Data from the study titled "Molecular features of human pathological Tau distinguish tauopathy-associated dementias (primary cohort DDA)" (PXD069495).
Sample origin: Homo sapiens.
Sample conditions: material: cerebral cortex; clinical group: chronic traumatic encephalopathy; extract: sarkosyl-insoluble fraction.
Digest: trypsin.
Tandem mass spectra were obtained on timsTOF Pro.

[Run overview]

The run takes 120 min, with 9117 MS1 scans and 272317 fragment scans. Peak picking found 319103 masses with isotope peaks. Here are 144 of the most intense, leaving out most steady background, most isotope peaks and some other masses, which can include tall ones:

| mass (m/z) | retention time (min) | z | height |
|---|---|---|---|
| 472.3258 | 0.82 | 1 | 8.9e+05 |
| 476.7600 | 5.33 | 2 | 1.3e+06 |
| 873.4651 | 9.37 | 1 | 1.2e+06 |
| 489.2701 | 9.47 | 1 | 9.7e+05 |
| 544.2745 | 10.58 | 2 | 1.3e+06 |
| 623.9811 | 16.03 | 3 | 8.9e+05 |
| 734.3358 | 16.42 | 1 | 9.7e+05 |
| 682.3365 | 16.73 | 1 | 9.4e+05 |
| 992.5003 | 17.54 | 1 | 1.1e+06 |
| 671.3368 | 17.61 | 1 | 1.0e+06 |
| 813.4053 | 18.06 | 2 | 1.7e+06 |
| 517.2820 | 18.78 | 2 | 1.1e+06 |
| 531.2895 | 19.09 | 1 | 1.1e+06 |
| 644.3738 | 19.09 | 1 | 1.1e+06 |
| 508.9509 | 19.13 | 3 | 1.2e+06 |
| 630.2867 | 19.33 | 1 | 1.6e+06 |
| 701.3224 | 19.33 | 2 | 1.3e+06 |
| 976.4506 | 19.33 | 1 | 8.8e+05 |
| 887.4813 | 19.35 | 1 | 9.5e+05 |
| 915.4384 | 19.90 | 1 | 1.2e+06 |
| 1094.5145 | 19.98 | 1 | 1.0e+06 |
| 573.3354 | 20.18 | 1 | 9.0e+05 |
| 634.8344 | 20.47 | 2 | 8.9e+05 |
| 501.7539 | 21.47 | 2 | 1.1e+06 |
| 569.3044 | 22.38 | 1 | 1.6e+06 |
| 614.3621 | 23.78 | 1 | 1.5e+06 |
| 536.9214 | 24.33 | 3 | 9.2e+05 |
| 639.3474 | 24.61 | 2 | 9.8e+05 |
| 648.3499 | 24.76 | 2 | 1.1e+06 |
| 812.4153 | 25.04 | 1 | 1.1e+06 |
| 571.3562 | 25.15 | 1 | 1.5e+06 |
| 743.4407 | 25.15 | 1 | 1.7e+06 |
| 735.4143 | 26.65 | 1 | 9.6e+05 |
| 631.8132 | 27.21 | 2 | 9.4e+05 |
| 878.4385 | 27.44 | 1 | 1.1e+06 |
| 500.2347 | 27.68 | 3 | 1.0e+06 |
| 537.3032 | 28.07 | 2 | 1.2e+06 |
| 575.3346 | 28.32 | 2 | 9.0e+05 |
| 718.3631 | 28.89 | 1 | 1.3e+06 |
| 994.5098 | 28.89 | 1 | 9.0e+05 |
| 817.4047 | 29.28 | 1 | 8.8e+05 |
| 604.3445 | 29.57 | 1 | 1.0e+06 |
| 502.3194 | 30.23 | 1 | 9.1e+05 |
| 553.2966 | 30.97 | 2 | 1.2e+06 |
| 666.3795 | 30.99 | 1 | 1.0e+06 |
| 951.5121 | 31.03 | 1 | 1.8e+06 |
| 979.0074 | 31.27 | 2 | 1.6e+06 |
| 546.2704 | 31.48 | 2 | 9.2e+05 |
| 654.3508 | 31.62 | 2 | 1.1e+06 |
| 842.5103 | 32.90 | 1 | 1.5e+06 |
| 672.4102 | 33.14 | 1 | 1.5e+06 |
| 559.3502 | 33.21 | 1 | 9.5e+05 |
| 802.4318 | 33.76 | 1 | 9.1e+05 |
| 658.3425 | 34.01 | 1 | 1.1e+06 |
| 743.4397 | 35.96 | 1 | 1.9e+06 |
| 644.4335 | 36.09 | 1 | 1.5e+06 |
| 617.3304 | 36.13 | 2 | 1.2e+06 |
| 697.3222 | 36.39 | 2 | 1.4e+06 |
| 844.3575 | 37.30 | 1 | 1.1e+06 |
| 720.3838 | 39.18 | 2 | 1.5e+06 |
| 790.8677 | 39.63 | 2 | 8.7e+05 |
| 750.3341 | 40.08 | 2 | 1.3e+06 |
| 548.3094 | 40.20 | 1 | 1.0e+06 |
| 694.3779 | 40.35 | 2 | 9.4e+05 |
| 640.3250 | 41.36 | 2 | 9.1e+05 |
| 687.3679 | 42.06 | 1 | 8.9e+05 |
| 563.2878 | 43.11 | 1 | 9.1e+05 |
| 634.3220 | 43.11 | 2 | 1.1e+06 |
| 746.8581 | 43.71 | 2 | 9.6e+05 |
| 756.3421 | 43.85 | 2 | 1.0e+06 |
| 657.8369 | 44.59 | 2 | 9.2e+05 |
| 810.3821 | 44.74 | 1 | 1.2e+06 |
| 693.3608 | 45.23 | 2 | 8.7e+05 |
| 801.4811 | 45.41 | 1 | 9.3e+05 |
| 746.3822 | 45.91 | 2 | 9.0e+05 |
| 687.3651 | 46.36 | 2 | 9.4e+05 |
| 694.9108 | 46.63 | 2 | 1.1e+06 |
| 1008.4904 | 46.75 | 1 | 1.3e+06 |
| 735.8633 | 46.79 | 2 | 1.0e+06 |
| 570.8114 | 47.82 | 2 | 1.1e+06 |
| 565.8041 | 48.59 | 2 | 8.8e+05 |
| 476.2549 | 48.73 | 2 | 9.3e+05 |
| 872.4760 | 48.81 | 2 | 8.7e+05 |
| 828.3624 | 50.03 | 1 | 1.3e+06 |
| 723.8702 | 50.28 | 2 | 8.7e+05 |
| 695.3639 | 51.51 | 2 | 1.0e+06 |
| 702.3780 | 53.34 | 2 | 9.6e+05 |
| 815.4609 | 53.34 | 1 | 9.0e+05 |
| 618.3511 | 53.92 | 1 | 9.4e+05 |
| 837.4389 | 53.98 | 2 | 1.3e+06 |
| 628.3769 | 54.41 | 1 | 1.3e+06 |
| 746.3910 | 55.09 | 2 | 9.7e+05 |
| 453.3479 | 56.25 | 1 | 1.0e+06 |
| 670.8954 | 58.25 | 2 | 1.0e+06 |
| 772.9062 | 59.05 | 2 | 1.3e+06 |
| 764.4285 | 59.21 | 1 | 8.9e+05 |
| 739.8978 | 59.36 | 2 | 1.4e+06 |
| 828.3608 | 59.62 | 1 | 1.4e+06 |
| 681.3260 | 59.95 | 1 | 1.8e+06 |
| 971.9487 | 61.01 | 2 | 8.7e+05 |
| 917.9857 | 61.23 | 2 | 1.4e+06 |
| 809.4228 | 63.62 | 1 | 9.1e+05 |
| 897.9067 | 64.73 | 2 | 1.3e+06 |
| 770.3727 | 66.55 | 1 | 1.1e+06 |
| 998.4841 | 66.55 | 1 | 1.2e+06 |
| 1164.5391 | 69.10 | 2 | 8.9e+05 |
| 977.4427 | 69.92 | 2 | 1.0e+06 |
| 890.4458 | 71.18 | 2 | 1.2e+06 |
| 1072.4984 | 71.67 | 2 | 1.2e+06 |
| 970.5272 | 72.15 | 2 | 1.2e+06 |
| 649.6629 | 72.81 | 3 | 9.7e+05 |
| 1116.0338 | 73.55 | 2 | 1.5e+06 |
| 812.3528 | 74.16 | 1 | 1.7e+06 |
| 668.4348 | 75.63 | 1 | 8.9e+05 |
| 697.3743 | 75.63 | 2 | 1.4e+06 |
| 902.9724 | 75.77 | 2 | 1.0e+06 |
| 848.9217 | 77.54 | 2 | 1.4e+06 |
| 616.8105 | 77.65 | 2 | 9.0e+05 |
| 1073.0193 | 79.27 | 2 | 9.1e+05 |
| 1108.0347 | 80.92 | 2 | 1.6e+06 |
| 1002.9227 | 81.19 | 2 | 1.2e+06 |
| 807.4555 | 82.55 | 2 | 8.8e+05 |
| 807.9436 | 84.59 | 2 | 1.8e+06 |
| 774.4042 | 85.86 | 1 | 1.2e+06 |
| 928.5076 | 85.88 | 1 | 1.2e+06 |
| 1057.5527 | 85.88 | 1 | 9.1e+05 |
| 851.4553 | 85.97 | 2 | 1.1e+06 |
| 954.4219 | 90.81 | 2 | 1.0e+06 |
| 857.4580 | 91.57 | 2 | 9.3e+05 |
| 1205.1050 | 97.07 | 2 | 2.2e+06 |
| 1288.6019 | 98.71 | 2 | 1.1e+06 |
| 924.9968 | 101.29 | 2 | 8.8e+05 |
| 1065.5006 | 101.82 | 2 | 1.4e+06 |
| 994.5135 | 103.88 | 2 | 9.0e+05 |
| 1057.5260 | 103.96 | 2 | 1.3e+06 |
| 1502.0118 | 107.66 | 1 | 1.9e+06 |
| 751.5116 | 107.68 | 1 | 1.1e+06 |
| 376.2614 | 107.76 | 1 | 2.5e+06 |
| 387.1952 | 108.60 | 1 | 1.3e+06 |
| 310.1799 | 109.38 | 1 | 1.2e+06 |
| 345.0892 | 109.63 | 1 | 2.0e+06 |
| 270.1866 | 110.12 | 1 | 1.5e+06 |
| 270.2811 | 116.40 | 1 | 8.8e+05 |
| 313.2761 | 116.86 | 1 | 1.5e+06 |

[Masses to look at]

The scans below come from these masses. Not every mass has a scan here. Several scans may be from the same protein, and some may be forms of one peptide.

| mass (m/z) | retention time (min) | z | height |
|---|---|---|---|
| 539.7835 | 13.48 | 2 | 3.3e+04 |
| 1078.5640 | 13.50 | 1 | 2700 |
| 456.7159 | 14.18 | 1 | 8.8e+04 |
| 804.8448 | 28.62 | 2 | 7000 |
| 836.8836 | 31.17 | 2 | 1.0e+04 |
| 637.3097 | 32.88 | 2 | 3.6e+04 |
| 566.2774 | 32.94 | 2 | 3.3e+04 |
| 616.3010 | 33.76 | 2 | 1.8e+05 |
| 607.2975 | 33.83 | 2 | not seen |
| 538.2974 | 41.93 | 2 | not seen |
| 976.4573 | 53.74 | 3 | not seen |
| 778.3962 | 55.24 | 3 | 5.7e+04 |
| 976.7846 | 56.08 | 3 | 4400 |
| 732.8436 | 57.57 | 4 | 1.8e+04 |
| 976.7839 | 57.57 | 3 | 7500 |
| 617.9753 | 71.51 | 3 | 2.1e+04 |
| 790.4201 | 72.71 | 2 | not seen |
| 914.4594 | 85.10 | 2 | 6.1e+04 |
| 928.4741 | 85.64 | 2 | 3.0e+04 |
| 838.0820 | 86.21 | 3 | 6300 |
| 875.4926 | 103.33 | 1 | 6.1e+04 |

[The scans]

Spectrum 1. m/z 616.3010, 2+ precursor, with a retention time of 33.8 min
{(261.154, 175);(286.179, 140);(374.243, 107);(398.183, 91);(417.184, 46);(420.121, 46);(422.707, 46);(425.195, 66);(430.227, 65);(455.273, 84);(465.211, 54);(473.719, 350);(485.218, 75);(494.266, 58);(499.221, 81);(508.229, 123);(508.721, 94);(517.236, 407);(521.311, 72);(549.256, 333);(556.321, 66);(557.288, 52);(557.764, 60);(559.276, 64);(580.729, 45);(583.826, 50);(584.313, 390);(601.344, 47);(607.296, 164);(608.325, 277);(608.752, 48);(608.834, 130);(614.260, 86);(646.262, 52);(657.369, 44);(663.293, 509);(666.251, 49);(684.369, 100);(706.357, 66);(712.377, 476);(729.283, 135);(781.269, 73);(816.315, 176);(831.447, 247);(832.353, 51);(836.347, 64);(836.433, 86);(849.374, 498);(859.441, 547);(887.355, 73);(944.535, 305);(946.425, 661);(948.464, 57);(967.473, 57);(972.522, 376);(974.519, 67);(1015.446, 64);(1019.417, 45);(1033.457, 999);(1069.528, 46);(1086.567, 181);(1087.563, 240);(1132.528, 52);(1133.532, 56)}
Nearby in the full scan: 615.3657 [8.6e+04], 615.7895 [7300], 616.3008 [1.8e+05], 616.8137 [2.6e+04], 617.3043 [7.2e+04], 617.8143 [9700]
Proposed peptides:
1) VVSPWNSEDAK: confident
From: Pyruvate dehydrogenase E1 component subunit beta, mitochondrial (PDHB, P11177)
Fragment matches: 286.179 b3, 398.183 int. PWN, 425.195 y7 2+, 465.211 y8-NH3 2+, 473.719 y8 2+, 485.218 int. SPWN, 508.229 y9-H2O 2+, 508.721 y9-NH3 2+, 517.236 y9 2+, 549.256 y5, 557.764 y10-H2O 2+, 607.296 parent-H2O 2+, 614.260 int. PWNSE, 646.262 y6-NH3, 663.293 y6, 729.283 int. PWNSED, 832.353 y7-NH3, 849.374 y7, 946.425 y8, 1015.446 y9-H2O, 1033.457 y9, 1132.528 y10, 1133.532 y10 M+1
Likely co-fragmented peptide: RQGLEQFINK, 2+, precursor 616.84. Ions: 261.154 y2, 374.243 y3, 455.273 b4, 521.311 y4, 584.313 b5, 712.377 b6, 859.441 b7, 1086.567 b9

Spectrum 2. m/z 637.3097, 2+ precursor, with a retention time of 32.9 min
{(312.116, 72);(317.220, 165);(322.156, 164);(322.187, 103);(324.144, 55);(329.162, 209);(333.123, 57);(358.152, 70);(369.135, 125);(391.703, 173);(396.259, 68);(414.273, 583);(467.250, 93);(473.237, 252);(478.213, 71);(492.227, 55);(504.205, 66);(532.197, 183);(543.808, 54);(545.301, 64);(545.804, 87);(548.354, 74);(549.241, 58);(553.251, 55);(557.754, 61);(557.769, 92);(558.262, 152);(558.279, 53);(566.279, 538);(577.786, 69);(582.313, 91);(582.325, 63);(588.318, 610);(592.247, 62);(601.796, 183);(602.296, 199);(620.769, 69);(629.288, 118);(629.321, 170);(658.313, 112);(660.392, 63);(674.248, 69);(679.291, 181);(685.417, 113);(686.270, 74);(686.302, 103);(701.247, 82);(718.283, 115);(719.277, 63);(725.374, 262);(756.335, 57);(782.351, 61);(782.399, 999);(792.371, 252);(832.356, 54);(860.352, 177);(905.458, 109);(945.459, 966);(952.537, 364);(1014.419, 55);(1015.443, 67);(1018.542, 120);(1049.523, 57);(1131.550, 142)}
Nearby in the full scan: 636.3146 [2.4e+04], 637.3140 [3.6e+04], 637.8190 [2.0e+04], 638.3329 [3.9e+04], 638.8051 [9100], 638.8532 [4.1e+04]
Proposed peptides:
1) AAWYGHC(pam)PGLK: confident
From: Pyruvate dehydrogenase E1 component subunit beta, mitochondrial (PDHB, P11177)
Fragment matches: 317.220 y3, 329.162 b3, 358.152 int. YGH, 369.135 int. GHC(pam), 391.703 y7 2+, 396.259 y4-H2O, 414.273 y4, 473.237 y8 2+, 492.227 b4, 532.197 int. YGHC(pam), 549.241 b5, 557.754 y9-NH3 2+, 566.279 y9 2+, 588.318 y5, 601.796 y10 2+, 602.296 y10 2+ M+1, 658.313 a6, 686.302 b6, 725.374 y6, 782.399 y7, 832.356 a7, 860.352 b7, 945.459 y8, 1014.419 b9, 1131.550 y9

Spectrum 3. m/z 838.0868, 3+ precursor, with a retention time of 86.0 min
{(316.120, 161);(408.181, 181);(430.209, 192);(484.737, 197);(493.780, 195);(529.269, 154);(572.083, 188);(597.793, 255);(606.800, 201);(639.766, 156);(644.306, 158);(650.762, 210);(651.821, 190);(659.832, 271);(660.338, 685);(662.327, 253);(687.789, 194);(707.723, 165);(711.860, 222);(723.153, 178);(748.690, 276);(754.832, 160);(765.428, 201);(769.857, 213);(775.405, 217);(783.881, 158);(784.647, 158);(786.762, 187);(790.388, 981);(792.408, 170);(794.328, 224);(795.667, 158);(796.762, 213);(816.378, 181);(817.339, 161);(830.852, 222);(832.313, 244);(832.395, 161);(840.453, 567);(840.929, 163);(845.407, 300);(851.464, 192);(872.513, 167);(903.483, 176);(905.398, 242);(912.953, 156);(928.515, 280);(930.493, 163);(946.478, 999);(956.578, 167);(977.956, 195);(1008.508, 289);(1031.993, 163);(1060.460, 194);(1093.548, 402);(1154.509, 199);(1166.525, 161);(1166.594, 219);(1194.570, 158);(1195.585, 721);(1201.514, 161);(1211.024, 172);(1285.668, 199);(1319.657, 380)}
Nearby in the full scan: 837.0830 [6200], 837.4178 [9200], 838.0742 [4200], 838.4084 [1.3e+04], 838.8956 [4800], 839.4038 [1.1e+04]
Proposed peptides:
1) TNHLVTVEGGWPQFGVGAEIC(pam)AR: fairly confident
From: Pyruvate dehydrogenase E1 component subunit beta, mitochondrial (PDHB, P11177)
Fragment matches: 430.209 int. PQFG, 597.793 b11 2+, 644.306 y5-H2O, 659.832 y12 2+, 662.327 y5, 765.428 b7, 783.881 b14 2+, 790.388 y7, 832.395 parent-NH3 3+, 946.478 y9, 1008.508 b10, 1093.548 y10, 1166.594 a11, 1194.570 b11

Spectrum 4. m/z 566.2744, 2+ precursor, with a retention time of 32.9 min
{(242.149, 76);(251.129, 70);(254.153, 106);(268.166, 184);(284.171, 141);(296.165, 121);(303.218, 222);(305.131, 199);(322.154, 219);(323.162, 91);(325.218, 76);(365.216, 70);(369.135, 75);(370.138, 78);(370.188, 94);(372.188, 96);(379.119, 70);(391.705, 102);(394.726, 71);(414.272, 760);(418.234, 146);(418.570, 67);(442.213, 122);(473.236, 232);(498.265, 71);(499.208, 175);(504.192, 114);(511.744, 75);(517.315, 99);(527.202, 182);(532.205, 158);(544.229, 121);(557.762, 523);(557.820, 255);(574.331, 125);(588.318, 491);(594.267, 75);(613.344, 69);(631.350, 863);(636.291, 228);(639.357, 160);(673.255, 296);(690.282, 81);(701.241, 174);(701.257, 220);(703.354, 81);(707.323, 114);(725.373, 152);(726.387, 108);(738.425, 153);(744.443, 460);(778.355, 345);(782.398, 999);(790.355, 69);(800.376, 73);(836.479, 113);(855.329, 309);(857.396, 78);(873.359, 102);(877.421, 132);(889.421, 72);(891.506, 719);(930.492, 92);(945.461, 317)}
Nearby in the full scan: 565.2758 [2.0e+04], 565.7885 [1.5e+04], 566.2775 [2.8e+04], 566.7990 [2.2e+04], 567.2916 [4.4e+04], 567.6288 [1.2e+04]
Relative to scan 2, the neutral mass is about 142.07 Da lighter. The peaks in common include that scan's y4, y5, y6, y7, y7 2+, y8 and y8 2+. Shifted by that mass: that scan's b6 to 544.229 (b4 here).
Proposed peptides:
1) WYGHC(pam)PGLK: confident
From: Pyruvate dehydrogenase E1 component subunit beta, mitochondrial (PDHB, P11177)
Fragment matches: 268.166 int. PGL, 322.154 a2, 369.135 int. GHC(pam), 391.705 y7 2+, 414.272 y4, 442.213 int. C(pam)PGL, 473.236 y8 2+, 544.229 b4, 557.762 parent-NH3 2+, 588.318 y5, 725.373 y6, 782.398 y7, 945.461 y8

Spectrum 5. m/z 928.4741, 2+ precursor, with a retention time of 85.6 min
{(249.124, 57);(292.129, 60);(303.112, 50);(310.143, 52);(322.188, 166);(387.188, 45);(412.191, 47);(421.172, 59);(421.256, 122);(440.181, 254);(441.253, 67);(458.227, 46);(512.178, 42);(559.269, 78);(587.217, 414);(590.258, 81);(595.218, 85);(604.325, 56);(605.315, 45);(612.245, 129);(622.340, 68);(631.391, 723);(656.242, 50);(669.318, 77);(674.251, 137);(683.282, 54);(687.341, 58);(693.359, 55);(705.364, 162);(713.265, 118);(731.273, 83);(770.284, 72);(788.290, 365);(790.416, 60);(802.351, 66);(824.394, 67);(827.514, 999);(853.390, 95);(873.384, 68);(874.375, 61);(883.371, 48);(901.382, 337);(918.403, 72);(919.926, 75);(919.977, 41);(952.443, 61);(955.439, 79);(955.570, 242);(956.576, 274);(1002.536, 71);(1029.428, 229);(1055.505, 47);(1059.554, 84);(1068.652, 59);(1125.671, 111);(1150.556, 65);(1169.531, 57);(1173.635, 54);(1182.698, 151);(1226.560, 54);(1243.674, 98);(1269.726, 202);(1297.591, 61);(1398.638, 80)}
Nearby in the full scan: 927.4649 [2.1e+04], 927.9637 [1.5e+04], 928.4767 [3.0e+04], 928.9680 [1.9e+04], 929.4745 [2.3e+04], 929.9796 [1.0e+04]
Proposed peptides:
1) (fo)-TYYMSGGLQPVPIVFR: fairly confident
From: Pyruvate dehydrogenase E1 component subunit beta, mitochondrial (PDHB, P11177)
Fragment matches: 322.188 y2, 421.256 y3, 587.217 b4, 631.391 y5, 656.242 b5-H2O, 674.251 b5, 713.265 b6-H2O, 731.273 b6, 770.284 b7-H2O, 788.290 b7, 827.514 y7, 873.384 a8, 883.371 b8-H2O, 901.382 b8, 919.977 parent-NH3 2+, 955.570 y8, 956.576 y8 M+1, 1029.428 b9, 1068.652 y9, 1125.671 y10, 1182.698 y11, 1269.726 y12

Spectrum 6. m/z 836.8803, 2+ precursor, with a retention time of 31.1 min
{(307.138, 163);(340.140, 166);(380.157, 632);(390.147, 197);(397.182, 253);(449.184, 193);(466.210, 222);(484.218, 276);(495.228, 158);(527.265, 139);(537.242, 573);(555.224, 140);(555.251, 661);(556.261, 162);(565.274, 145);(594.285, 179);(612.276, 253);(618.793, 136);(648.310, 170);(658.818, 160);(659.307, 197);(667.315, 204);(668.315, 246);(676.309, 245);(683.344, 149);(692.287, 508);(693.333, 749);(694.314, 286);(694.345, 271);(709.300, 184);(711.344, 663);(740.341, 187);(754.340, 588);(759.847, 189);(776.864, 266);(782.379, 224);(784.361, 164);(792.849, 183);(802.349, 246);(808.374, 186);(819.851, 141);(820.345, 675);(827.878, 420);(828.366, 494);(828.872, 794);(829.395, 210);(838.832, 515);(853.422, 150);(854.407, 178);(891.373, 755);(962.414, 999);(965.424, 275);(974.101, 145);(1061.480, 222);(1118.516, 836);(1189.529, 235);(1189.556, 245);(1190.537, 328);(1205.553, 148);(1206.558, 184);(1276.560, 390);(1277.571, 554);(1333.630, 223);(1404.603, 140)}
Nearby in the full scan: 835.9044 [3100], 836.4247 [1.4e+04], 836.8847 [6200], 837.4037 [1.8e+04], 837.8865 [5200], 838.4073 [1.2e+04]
Proposed peptides:
1) GPNGASAGVAAQHSQC(pam)F: confident
From: Pyruvate dehydrogenase E1 component subunit beta, mitochondrial (PDHB, P11177)
Fragment matches: 380.157 b5-NH3, 390.147 int. SQC(pam), 397.182 b5, 466.210 b6-H2O, 484.218 b6, 537.242 b7-H2O, 555.224 y4, 555.251 b7, 594.285 b14-H2O 2+, 612.276 b8, 667.315 b15 2+, 683.344 a9, 692.287 y5, 693.333 b9-H2O, 694.314 b9-NH3, 711.344 b9, 754.340 b16 2+, 759.847 y15 2+, 782.379 b10, 808.374 y16 2+, 820.345 y6, 827.878 parent-H2O 2+, 828.366 parent-NH3 2+, 828.872 parent-NH3 2+ M+1, 853.422 b11, 891.373 y7, 962.414 y8, 1061.480 y9, 1118.516 b13, 1189.529 y11, 1190.537 y11 M+1, 1205.553 b14, 1206.558 b14 M+1, 1276.560 y12, 1277.571 y12 M+1, 1333.630 b15

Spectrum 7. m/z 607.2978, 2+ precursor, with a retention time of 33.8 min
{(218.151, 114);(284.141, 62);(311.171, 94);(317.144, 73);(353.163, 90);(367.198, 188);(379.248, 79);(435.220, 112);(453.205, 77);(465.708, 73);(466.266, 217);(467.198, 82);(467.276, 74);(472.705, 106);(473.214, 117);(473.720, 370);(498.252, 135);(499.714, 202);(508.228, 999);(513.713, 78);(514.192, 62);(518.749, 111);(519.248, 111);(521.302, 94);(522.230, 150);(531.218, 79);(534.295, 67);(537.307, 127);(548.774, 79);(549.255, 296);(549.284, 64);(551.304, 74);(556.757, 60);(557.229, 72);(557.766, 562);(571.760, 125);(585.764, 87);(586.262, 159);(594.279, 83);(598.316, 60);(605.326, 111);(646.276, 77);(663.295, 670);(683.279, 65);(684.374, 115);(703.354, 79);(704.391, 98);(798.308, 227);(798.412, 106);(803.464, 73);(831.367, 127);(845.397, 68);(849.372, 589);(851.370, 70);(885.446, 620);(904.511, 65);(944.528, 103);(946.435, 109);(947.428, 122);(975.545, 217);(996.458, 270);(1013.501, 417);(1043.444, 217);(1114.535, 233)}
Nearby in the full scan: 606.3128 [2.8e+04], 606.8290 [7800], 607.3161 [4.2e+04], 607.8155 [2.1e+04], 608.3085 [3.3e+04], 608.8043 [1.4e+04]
Relative to scan 1, the neutral mass is about 18.01 Da lighter. Recurring here: scan 1's y5, y6, y7, y8 and y8 2+. Shifted by that mass, divided by the ion's charge: that scan's y9 2+ to 508.228, y10 to 1114.535.
Proposed peptides:
1) VVS(-h2o)PWNSEDAK: fairly confident
From: Pyruvate dehydrogenase E1 component subunit beta, mitochondrial (PDHB, P11177)
Fragment matches: 218.151 y2, 284.141 int. PW, 353.163 int. S(-h2o)PW, 473.720 y8 2+, 499.714 y9-NH3 2+, 508.228 y9 2+, 549.255 y5, 551.304 b5, 557.766 y10 2+, 646.276 y6-NH3, 663.295 y6, 831.367 y7-H2O, 849.372 y7, 946.435 y8, 996.458 b9, 1114.535 y10

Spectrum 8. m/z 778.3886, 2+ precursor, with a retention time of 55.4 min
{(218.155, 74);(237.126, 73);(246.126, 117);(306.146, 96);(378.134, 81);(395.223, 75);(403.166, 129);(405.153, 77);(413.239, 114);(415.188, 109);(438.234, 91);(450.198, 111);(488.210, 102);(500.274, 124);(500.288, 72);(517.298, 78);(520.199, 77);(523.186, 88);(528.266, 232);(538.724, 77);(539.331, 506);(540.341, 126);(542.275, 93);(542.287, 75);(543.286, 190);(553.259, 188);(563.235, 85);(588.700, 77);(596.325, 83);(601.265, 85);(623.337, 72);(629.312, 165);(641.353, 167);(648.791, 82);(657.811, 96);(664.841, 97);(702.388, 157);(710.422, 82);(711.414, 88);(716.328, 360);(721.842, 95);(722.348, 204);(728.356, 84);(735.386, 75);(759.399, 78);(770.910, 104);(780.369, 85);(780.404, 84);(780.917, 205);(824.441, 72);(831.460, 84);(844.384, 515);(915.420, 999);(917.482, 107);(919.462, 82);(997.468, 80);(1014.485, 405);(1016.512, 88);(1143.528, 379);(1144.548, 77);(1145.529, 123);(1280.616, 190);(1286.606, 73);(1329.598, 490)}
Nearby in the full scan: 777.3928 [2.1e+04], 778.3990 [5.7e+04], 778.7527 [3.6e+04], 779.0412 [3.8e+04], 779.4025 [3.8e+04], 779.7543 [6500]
Proposed peptides:
1) LLGEEVAQYDGAYK: confident
From: Pyruvate dehydrogenase E1 component subunit beta, mitochondrial (PDHB, P11177)
Fragment matches: 395.223 b4-H2O, 413.239 b4, 438.234 y4, 542.287 b5, 553.259 y5, 623.337 b6-H2O, 641.353 b6, 716.328 y6, 721.842 y13 2+, 844.384 y7, 915.420 y8, 997.468 y9-NH3, 1014.485 y9, 1143.528 y10, 1329.598 y12

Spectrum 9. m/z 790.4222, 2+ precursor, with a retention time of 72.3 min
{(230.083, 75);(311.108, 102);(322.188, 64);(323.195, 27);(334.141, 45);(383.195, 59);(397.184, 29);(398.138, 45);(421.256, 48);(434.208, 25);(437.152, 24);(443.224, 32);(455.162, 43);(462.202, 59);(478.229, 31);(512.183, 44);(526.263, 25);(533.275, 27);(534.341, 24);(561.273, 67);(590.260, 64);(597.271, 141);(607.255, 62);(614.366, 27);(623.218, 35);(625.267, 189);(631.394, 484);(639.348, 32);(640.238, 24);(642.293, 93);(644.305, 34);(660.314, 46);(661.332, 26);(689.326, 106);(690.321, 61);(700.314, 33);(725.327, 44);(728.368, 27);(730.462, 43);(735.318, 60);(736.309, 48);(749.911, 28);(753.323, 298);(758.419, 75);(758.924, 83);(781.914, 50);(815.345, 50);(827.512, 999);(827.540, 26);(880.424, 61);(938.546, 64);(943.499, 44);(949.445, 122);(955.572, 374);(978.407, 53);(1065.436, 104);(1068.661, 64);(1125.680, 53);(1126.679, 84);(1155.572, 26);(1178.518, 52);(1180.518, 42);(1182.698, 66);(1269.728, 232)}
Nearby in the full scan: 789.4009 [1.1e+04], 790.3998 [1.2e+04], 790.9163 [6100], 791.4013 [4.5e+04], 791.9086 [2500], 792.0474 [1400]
Compared with scan 5, this peptide measures about 276.10 Da lighter. Recurring here: scan 5's y3, y5, y7, y8, y9, y10, y11 and y12. Moved by the same mass: scan 5's b4 to 311.108 (b2 here), b5 to 398.138 (b3 here), b6 to 455.162 (b4 here), b7 to 512.183 (b5 here), b8 to 625.267 (b6 here).
Proposed peptides:
1) YM(ox)SGGLQPVPIVFR: confident
From: Pyruvate dehydrogenase E1 component subunit beta, mitochondrial (PDHB, P11177)
Fragment matches: 311.108 b2, 322.188 y2, 334.141 b3-CH4SO, 398.138 b3, 421.256 y3, 437.152 b4-H2O, 455.162 b4, 512.183 b5, 534.341 y4, 597.271 a6, 607.255 b6-H2O, 614.366 y5-NH3, 625.267 b6, 631.394 y5, 689.326 b7-CH4SO, 725.327 a7, 730.462 y6, 735.318 b7-H2O, 753.323 b7, 758.419 parent-CH4SO 2+, 758.924 parent-CH4SO 2+ M+1, 781.914 parent-NH3 2+, 827.512 y7, 938.546 y8-NH3, 949.445 b9, 955.572 y8, 1068.661 y9, 1125.680 y10, 1182.698 y11, 1269.728 y12

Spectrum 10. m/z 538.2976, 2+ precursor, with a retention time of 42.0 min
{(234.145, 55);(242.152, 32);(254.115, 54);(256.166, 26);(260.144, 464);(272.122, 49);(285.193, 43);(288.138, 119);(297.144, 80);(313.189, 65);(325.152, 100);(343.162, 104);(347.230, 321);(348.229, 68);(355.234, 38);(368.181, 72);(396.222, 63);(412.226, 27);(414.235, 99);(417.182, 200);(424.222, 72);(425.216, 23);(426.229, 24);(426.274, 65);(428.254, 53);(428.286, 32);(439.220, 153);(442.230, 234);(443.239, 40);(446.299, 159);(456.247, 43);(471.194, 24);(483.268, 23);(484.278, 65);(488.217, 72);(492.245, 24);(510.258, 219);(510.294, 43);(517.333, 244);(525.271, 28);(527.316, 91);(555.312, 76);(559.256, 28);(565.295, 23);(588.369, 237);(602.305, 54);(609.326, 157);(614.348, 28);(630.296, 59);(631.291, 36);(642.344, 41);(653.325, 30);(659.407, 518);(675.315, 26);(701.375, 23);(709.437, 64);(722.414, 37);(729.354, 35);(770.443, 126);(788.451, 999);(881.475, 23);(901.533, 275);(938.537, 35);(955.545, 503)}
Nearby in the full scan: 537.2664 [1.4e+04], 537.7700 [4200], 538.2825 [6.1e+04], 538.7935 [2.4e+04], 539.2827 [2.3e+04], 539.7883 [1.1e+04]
Proposed peptides:
1) C(pam)LEAAAVLSK: confident
From: Pyruvate dehydrogenase E1 component subunit beta, mitochondrial (PDHB, P11177)
Fragment matches: 234.145 y2, 242.152 int. AAV, 254.115 int. EAA-H2O, 260.144 a2, 272.122 int. EAA, 288.138 b2, 313.189 int. AAAV, 343.162 int. EAAA, 347.230 y3, 355.234 int. AAVL, 417.182 b3, 428.286 y4-H2O, 446.299 y4, 488.217 b4, 517.333 y5, 559.256 b5, 588.369 y6, 630.296 b6, 659.407 y7, 729.354 b7, 770.443 y8-H2O, 788.451 y8, 901.533 y9

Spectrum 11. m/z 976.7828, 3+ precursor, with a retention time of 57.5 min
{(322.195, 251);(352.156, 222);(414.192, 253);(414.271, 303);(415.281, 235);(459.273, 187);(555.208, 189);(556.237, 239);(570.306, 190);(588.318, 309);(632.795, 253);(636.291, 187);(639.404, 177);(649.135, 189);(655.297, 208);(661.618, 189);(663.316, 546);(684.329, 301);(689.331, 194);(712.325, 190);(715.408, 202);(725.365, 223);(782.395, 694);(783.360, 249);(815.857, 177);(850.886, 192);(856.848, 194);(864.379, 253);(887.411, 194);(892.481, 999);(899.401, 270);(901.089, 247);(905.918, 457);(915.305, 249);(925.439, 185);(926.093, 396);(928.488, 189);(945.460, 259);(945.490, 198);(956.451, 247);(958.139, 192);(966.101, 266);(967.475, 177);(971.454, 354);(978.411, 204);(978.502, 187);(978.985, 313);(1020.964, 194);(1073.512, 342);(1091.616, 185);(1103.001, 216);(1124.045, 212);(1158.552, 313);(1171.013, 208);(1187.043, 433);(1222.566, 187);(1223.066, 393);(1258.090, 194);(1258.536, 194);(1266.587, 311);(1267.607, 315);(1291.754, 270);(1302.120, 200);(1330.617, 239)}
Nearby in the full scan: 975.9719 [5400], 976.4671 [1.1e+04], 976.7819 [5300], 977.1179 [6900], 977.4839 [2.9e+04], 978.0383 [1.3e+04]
Proposed peptides:
1) GPN(deam)GASAGVAAQHSQC(pam)FAAWYGHC(pam)PGLK: tentative
From: Pyruvate dehydrogenase E1 component subunit beta, mitochondrial (PDHB, P11177), if the peptide is right
Fragment matches: 414.271 y4, 556.237 b7, 588.318 y5, 684.329 a9, 712.325 b9, 725.365 y6, 782.395 y7, 783.360 b10, 899.401 b19 2+, 945.460 y8, 1158.552 y20 2+, 1171.013 b23 2+, 1187.043 y21 2+, 1222.566 y22 2+, 1223.066 y22 2+ M+1

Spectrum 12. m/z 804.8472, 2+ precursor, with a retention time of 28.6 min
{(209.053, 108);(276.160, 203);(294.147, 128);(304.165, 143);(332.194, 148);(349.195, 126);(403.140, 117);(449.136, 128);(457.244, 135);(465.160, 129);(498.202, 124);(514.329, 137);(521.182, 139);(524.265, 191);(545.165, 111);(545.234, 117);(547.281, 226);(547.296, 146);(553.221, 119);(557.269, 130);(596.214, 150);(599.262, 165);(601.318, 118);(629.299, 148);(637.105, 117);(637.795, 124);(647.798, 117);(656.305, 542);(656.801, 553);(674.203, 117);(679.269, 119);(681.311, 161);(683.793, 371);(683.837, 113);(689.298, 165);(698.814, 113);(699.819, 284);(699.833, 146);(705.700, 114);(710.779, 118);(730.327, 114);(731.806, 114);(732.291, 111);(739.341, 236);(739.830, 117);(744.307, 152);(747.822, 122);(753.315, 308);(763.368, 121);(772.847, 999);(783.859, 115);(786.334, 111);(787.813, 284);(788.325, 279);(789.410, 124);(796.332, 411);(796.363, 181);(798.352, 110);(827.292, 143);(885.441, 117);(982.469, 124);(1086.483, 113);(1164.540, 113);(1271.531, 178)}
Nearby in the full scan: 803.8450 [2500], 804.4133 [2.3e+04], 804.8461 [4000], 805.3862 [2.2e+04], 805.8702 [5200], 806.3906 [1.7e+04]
Proposed peptides:
1) NQGM(ox)DEELERDEK: leaning
From: Pyruvate dehydrogenase E1 component subunit beta, mitochondrial (PDHB, P11177), if the peptide is right
Fragment matches: 276.160 y2, 545.165 b5-NH3, 547.281 y4, 674.203 b6-NH3, 683.793 y11 2+, 747.822 y12 2+, 772.847 parent-CH4SO 2+, 789.410 y6, 796.332 parent-NH3 2+

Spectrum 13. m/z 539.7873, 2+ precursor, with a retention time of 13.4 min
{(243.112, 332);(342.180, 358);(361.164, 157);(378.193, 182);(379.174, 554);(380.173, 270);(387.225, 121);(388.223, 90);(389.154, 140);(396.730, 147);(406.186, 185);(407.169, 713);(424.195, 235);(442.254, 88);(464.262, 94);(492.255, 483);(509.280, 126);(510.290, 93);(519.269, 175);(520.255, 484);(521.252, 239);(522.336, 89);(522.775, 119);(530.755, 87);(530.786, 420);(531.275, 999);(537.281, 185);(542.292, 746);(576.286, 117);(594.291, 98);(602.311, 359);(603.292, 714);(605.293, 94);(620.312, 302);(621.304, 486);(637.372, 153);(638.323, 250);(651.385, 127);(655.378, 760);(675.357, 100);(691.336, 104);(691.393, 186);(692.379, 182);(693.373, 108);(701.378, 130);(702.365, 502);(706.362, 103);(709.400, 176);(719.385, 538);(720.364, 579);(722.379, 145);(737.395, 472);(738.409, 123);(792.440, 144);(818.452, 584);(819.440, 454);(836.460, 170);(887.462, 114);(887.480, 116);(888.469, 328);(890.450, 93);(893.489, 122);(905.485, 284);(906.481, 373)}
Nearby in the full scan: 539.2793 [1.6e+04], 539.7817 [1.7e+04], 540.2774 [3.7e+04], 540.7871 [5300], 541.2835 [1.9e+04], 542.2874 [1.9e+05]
Proposed peptides:
1) QGTHITVVSH: confident
From: Pyruvate dehydrogenase E1 component subunit beta, mitochondrial (PDHB, P11177)
Fragment matches: 243.112 y2, 342.180 y3, 387.225 int. TVVS, 406.186 b4-H2O, 407.169 b4-NH3, 424.195 b4, 509.280 a5, 519.269 b5-H2O, 520.255 b5-NH3, 530.786 parent-H2O 2+, 531.275 parent-NH3 2+, 537.281 b5, 542.292 y5, 620.312 b6-H2O, 621.304 b6-NH3, 637.372 y6-H2O, 638.323 b6, 655.378 y6, 709.400 a7, 719.385 b7-H2O, 720.364 b7-NH3, 737.395 b7, 792.440 y7, 818.452 b8-H2O, 819.440 b8-NH3, 836.460 b8, 893.489 y8, 905.485 b9-H2O, 906.481 b9-NH3

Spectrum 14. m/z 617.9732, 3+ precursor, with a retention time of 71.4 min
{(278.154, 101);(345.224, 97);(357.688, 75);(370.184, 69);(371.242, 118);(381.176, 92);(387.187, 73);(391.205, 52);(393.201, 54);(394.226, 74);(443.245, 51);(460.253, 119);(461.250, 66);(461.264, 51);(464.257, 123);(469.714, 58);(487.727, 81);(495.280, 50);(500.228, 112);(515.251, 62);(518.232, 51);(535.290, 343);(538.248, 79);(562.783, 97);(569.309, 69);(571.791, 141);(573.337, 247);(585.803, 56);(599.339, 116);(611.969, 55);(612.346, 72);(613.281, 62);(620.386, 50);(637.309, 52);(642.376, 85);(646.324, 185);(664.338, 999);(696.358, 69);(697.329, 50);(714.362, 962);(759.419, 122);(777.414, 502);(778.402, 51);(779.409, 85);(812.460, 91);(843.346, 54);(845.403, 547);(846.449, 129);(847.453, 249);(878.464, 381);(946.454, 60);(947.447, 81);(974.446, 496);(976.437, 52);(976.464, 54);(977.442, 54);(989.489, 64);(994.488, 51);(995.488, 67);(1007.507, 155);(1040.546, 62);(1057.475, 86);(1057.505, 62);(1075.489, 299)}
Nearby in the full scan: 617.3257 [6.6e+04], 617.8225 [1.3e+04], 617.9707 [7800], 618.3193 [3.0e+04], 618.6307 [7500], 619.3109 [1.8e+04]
Proposed peptides:
1) TIRPMDMETIEASVMK: confident
From: Pyruvate dehydrogenase E1 component subunit beta, mitochondrial (PDHB, P11177)
Fragment matches: 278.154 y2, 357.688 b6 2+, 371.242 b3, 387.187 int. EASV, 464.257 y4, 487.727 b8 2+, 500.228 int. RPMD, 535.290 y5, 538.248 b9 2+, 599.339 b5, 611.969 parent-H2O 3+, 646.324 y6-H2O, 664.338 y6, 696.358 b6-H2O, 697.329 b6-NH3, 714.362 b6, 759.419 y7-H2O, 777.414 y7, 845.403 b7, 878.464 y8, 946.454 a8, 974.446 b8, 989.489 y9-H2O, 1007.507 y9, 1057.475 b9-H2O, 1075.489 b9

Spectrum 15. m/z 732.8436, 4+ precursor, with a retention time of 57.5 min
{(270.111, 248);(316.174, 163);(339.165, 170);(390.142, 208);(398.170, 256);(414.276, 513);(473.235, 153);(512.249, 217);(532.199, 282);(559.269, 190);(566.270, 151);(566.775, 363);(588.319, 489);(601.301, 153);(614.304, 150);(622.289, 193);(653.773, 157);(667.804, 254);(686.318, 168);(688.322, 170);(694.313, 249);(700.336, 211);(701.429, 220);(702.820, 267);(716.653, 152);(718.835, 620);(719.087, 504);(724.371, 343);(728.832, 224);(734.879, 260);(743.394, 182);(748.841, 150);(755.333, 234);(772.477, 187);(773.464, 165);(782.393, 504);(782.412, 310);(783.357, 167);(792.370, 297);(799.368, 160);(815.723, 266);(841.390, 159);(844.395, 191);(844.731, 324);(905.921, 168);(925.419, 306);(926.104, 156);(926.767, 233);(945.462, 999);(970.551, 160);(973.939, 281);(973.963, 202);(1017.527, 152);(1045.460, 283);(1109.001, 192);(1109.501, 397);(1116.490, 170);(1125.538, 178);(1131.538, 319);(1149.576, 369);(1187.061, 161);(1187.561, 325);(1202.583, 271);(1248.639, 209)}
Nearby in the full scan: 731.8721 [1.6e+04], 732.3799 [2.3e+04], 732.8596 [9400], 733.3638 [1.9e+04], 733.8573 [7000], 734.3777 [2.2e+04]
Relative to scan 2, this peptide measures about 1654.74 Da heavier. The peaks in common include that scan's y4, y5, y7, y8, y8 2+, y9 and y9 2+.
Proposed peptides:
1) GPN(deam)GASAGVAAQHSQC(pam)FAAWYGHC(pam)PGLK: fairly confident
From: Pyruvate dehydrogenase E1 component subunit beta, mitochondrial (PDHB, P11177)
Fragment matches: 270.111 b3, 390.142 int. SQC(pam), 398.170 b5, 414.276 y4, 473.235 y8 2+, 532.199 int. YGHC(pam), 566.270 y9 2+, 588.319 y5, 667.804 b15 2+, 694.313 b9-H2O, 782.393 y7, 783.357 b10, 844.395 y23 3+, 844.731 y23 3+ M+1, 925.419 y26 3+, 945.462 y8, 973.939 y16 2+, 1109.001 y19 2+, 1109.501 y19 2+ M+1, 1131.538 y9, 1187.061 y21 2+, 1187.561 y21 2+ M+1, 1202.583 y10

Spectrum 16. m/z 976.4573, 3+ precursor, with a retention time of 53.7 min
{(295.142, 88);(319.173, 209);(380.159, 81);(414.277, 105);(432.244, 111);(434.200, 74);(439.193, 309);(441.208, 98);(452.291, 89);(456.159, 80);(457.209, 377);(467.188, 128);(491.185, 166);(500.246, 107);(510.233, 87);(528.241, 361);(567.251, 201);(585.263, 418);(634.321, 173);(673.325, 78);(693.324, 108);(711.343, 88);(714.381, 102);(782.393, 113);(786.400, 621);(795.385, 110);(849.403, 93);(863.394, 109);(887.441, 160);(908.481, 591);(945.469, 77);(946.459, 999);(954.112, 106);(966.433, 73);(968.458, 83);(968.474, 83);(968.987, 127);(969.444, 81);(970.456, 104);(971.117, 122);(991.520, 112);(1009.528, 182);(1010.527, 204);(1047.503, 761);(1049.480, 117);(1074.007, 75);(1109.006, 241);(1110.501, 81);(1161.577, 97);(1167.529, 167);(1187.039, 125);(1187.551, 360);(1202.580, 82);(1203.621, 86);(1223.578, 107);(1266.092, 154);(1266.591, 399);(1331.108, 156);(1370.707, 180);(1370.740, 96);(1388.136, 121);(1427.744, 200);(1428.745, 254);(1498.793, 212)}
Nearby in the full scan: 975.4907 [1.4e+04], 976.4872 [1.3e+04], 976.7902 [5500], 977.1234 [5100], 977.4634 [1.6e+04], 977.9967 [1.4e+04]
Relative to scan 15, this peptide measures about 1.00 Da lighter. The peaks in common include scan 15's y4, y8, y10, y19 2+ and y21 2+.
Proposed peptides:
1) GPNGASAGVAAQHSQC(pam)FAAWYGHC(pam)PGLK: fairly confident
From: Pyruvate dehydrogenase E1 component subunit beta, mitochondrial (PDHB, P11177)
Fragment matches: 380.159 b5-NH3, 414.277 y4, 467.188 b6-NH3, 693.324 b9-H2O, 711.343 b9, 782.393 b10, 863.394 b18 2+, 945.469 y8, 970.456 parent-H2O 3+, 1109.006 y19 2+, 1187.039 y21 2+, 1187.551 b14-H2O, 1202.580 y10, 1266.092 y23 2+, 1266.591 y23 2+ M+1

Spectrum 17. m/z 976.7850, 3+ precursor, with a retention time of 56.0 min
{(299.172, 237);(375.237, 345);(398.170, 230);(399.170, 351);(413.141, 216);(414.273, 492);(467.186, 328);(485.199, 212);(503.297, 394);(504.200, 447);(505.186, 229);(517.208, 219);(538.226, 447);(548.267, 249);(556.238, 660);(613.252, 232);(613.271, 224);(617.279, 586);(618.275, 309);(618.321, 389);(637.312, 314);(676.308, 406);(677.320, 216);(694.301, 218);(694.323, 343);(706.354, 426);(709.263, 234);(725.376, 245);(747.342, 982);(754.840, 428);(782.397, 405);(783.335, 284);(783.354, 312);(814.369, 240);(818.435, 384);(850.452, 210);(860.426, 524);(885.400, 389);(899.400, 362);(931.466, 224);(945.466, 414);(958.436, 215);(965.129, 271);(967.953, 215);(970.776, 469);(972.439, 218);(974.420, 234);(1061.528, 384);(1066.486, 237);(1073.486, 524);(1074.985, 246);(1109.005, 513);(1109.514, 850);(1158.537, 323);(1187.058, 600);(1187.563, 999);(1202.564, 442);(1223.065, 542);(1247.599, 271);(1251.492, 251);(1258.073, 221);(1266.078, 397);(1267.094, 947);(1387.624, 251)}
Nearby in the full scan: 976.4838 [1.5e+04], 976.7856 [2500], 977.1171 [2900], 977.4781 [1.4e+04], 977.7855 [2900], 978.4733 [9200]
Same neutral mass as scan 15, in a different charge state. Shared peaks include scan 15's b5, b10, y4, y7, y8, y10, y19 2+ and y21 2+.
Proposed peptides:
1) GPN(deam)GASAGVAAQHSQC(pam)FAAWYGHC(pam)PGLK: fairly confident
From: Pyruvate dehydrogenase E1 component subunit beta, mitochondrial (PDHB, P11177)
Fragment matches: 299.172 int. AGVA, 398.170 b5, 414.273 y4, 467.186 b6-H2O, 485.199 b6, 538.226 b7-H2O, 556.238 b7, 613.252 b8, 637.312 y11 2+, 694.323 b9-H2O, 725.376 y6, 754.840 b16 2+, 782.397 y7, 783.354 b10, 899.400 b19 2+, 945.466 y8, 970.776 parent-H2O 3+, 1073.486 y18 2+, 1109.005 y19 2+, 1109.514 y19 2+ M+1, 1158.537 y20 2+, 1187.058 y21 2+, 1187.563 y21 2+ M+1, 1202.564 y10, 1266.078 y23 2+, 1387.624 y26 2+

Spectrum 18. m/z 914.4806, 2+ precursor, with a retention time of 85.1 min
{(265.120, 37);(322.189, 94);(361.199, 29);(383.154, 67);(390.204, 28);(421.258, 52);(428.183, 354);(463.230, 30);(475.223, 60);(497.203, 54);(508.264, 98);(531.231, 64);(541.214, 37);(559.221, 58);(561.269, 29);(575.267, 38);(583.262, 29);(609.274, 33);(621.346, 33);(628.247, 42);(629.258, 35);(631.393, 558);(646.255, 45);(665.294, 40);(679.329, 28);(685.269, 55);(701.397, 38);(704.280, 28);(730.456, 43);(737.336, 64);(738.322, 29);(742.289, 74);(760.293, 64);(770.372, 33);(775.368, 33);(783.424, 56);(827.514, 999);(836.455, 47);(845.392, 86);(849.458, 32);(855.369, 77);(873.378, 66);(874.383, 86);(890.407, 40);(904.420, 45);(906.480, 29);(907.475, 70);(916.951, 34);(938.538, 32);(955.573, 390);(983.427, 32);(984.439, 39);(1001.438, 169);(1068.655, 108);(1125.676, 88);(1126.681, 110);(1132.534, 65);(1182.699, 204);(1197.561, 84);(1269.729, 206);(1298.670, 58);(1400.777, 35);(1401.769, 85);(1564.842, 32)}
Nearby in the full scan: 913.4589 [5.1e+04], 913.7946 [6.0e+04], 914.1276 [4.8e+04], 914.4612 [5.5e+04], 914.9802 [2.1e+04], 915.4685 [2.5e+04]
Against scan 5, this peptide measures about 27.99 Da lighter. Recurring here: that scan's y3, y5, y7, y8, y9, y10, y11 and y12. Moved by the same mass: that scan's b4 to 559.221, b5 to 646.255, b7 to 760.293, b8 to 873.378, b9 to 1001.438.
Proposed peptides:
1) TYYMSGGLQPVPIVFR: confident
From: Pyruvate dehydrogenase E1 component subunit beta, mitochondrial (PDHB, P11177)
Fragment matches: 265.120 b2, 322.189 y2, 421.258 y3, 428.183 b3, 531.231 a4, 541.214 b4-H2O, 559.221 b4, 628.247 b5-H2O, 631.393 y5, 646.255 b5, 685.269 b6-H2O, 730.456 y6, 742.289 b7-H2O, 760.293 b7, 827.514 y7, 845.392 a8, 855.369 b8-H2O, 873.378 b8, 938.538 y8-NH3, 955.573 y8, 983.427 b9-H2O, 984.439 b9-H2O M+1, 1001.438 b9, 1068.655 y9, 1125.676 y10, 1126.681 y10 M+1, 1182.699 y11, 1197.561 b11, 1269.729 y12, 1400.777 y13

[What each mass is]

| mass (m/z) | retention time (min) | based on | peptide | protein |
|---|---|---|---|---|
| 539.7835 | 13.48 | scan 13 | QGTHITVVSH | PDHB |
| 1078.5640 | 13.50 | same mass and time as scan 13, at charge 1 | QGTHITVVSH | PDHB |
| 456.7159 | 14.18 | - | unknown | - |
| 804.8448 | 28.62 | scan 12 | NQGM(ox)DEELERDEK (uncertain) | PDHB, if the peptide is right |
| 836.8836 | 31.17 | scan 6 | GPNGASAGVAAQHSQC(pam)F | PDHB |
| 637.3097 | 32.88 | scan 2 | AAWYGHC(pam)PGLK | PDHB |
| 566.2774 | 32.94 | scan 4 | WYGHC(pam)PGLK | PDHB |
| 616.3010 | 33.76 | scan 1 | VVSPWNSEDAK | PDHB |
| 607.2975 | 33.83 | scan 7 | VVS(-h2o)PWNSEDAK | PDHB |
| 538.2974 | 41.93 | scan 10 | C(pam)LEAAAVLSK | PDHB |
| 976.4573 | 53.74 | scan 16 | GPNGASAGVAAQHSQC(pam)FAAWYGHC(pam)PGLK | PDHB |
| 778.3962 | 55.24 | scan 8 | LLGEEVAQYDGAYK | PDHB |
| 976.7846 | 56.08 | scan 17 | GPN(deam)GASAGVAAQHSQC(pam)FAAWYGHC(pam)PGLK | PDHB |
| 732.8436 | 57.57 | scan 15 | GPN(deam)GASAGVAAQHSQC(pam)FAAWYGHC(pam)PGLK | PDHB |
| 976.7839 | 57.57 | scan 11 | GPN(deam)GASAGVAAQHSQC(pam)FAAWYGHC(pam)PGLK (only a guess) | PDHB, if the peptide is right |
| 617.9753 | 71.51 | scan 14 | TIRPMDMETIEASVMK | PDHB |
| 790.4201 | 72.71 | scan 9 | YM(ox)SGGLQPVPIVFR | PDHB |
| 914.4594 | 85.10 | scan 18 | TYYMSGGLQPVPIVFR | PDHB |
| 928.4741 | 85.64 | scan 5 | (fo)-TYYMSGGLQPVPIVFR | PDHB |
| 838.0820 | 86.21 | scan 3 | TNHLVTVEGGWPQFGVGAEIC(pam)AR | PDHB |
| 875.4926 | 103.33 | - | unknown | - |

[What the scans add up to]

- Scans 1, 2, 3, 4, 5, 6, 7, 8, 9, 10, 13, 14, 15, 16, 17 and 18: 12 peptides of Pyruvate dehydrogenase E1 component subunit beta, mitochondrial (PDHB, P11177). These scans cover residues 55-68, 130-184, 233-242, 249-258 and 270-308 of its 359 residues. Scans 11 and 12 may belong here too.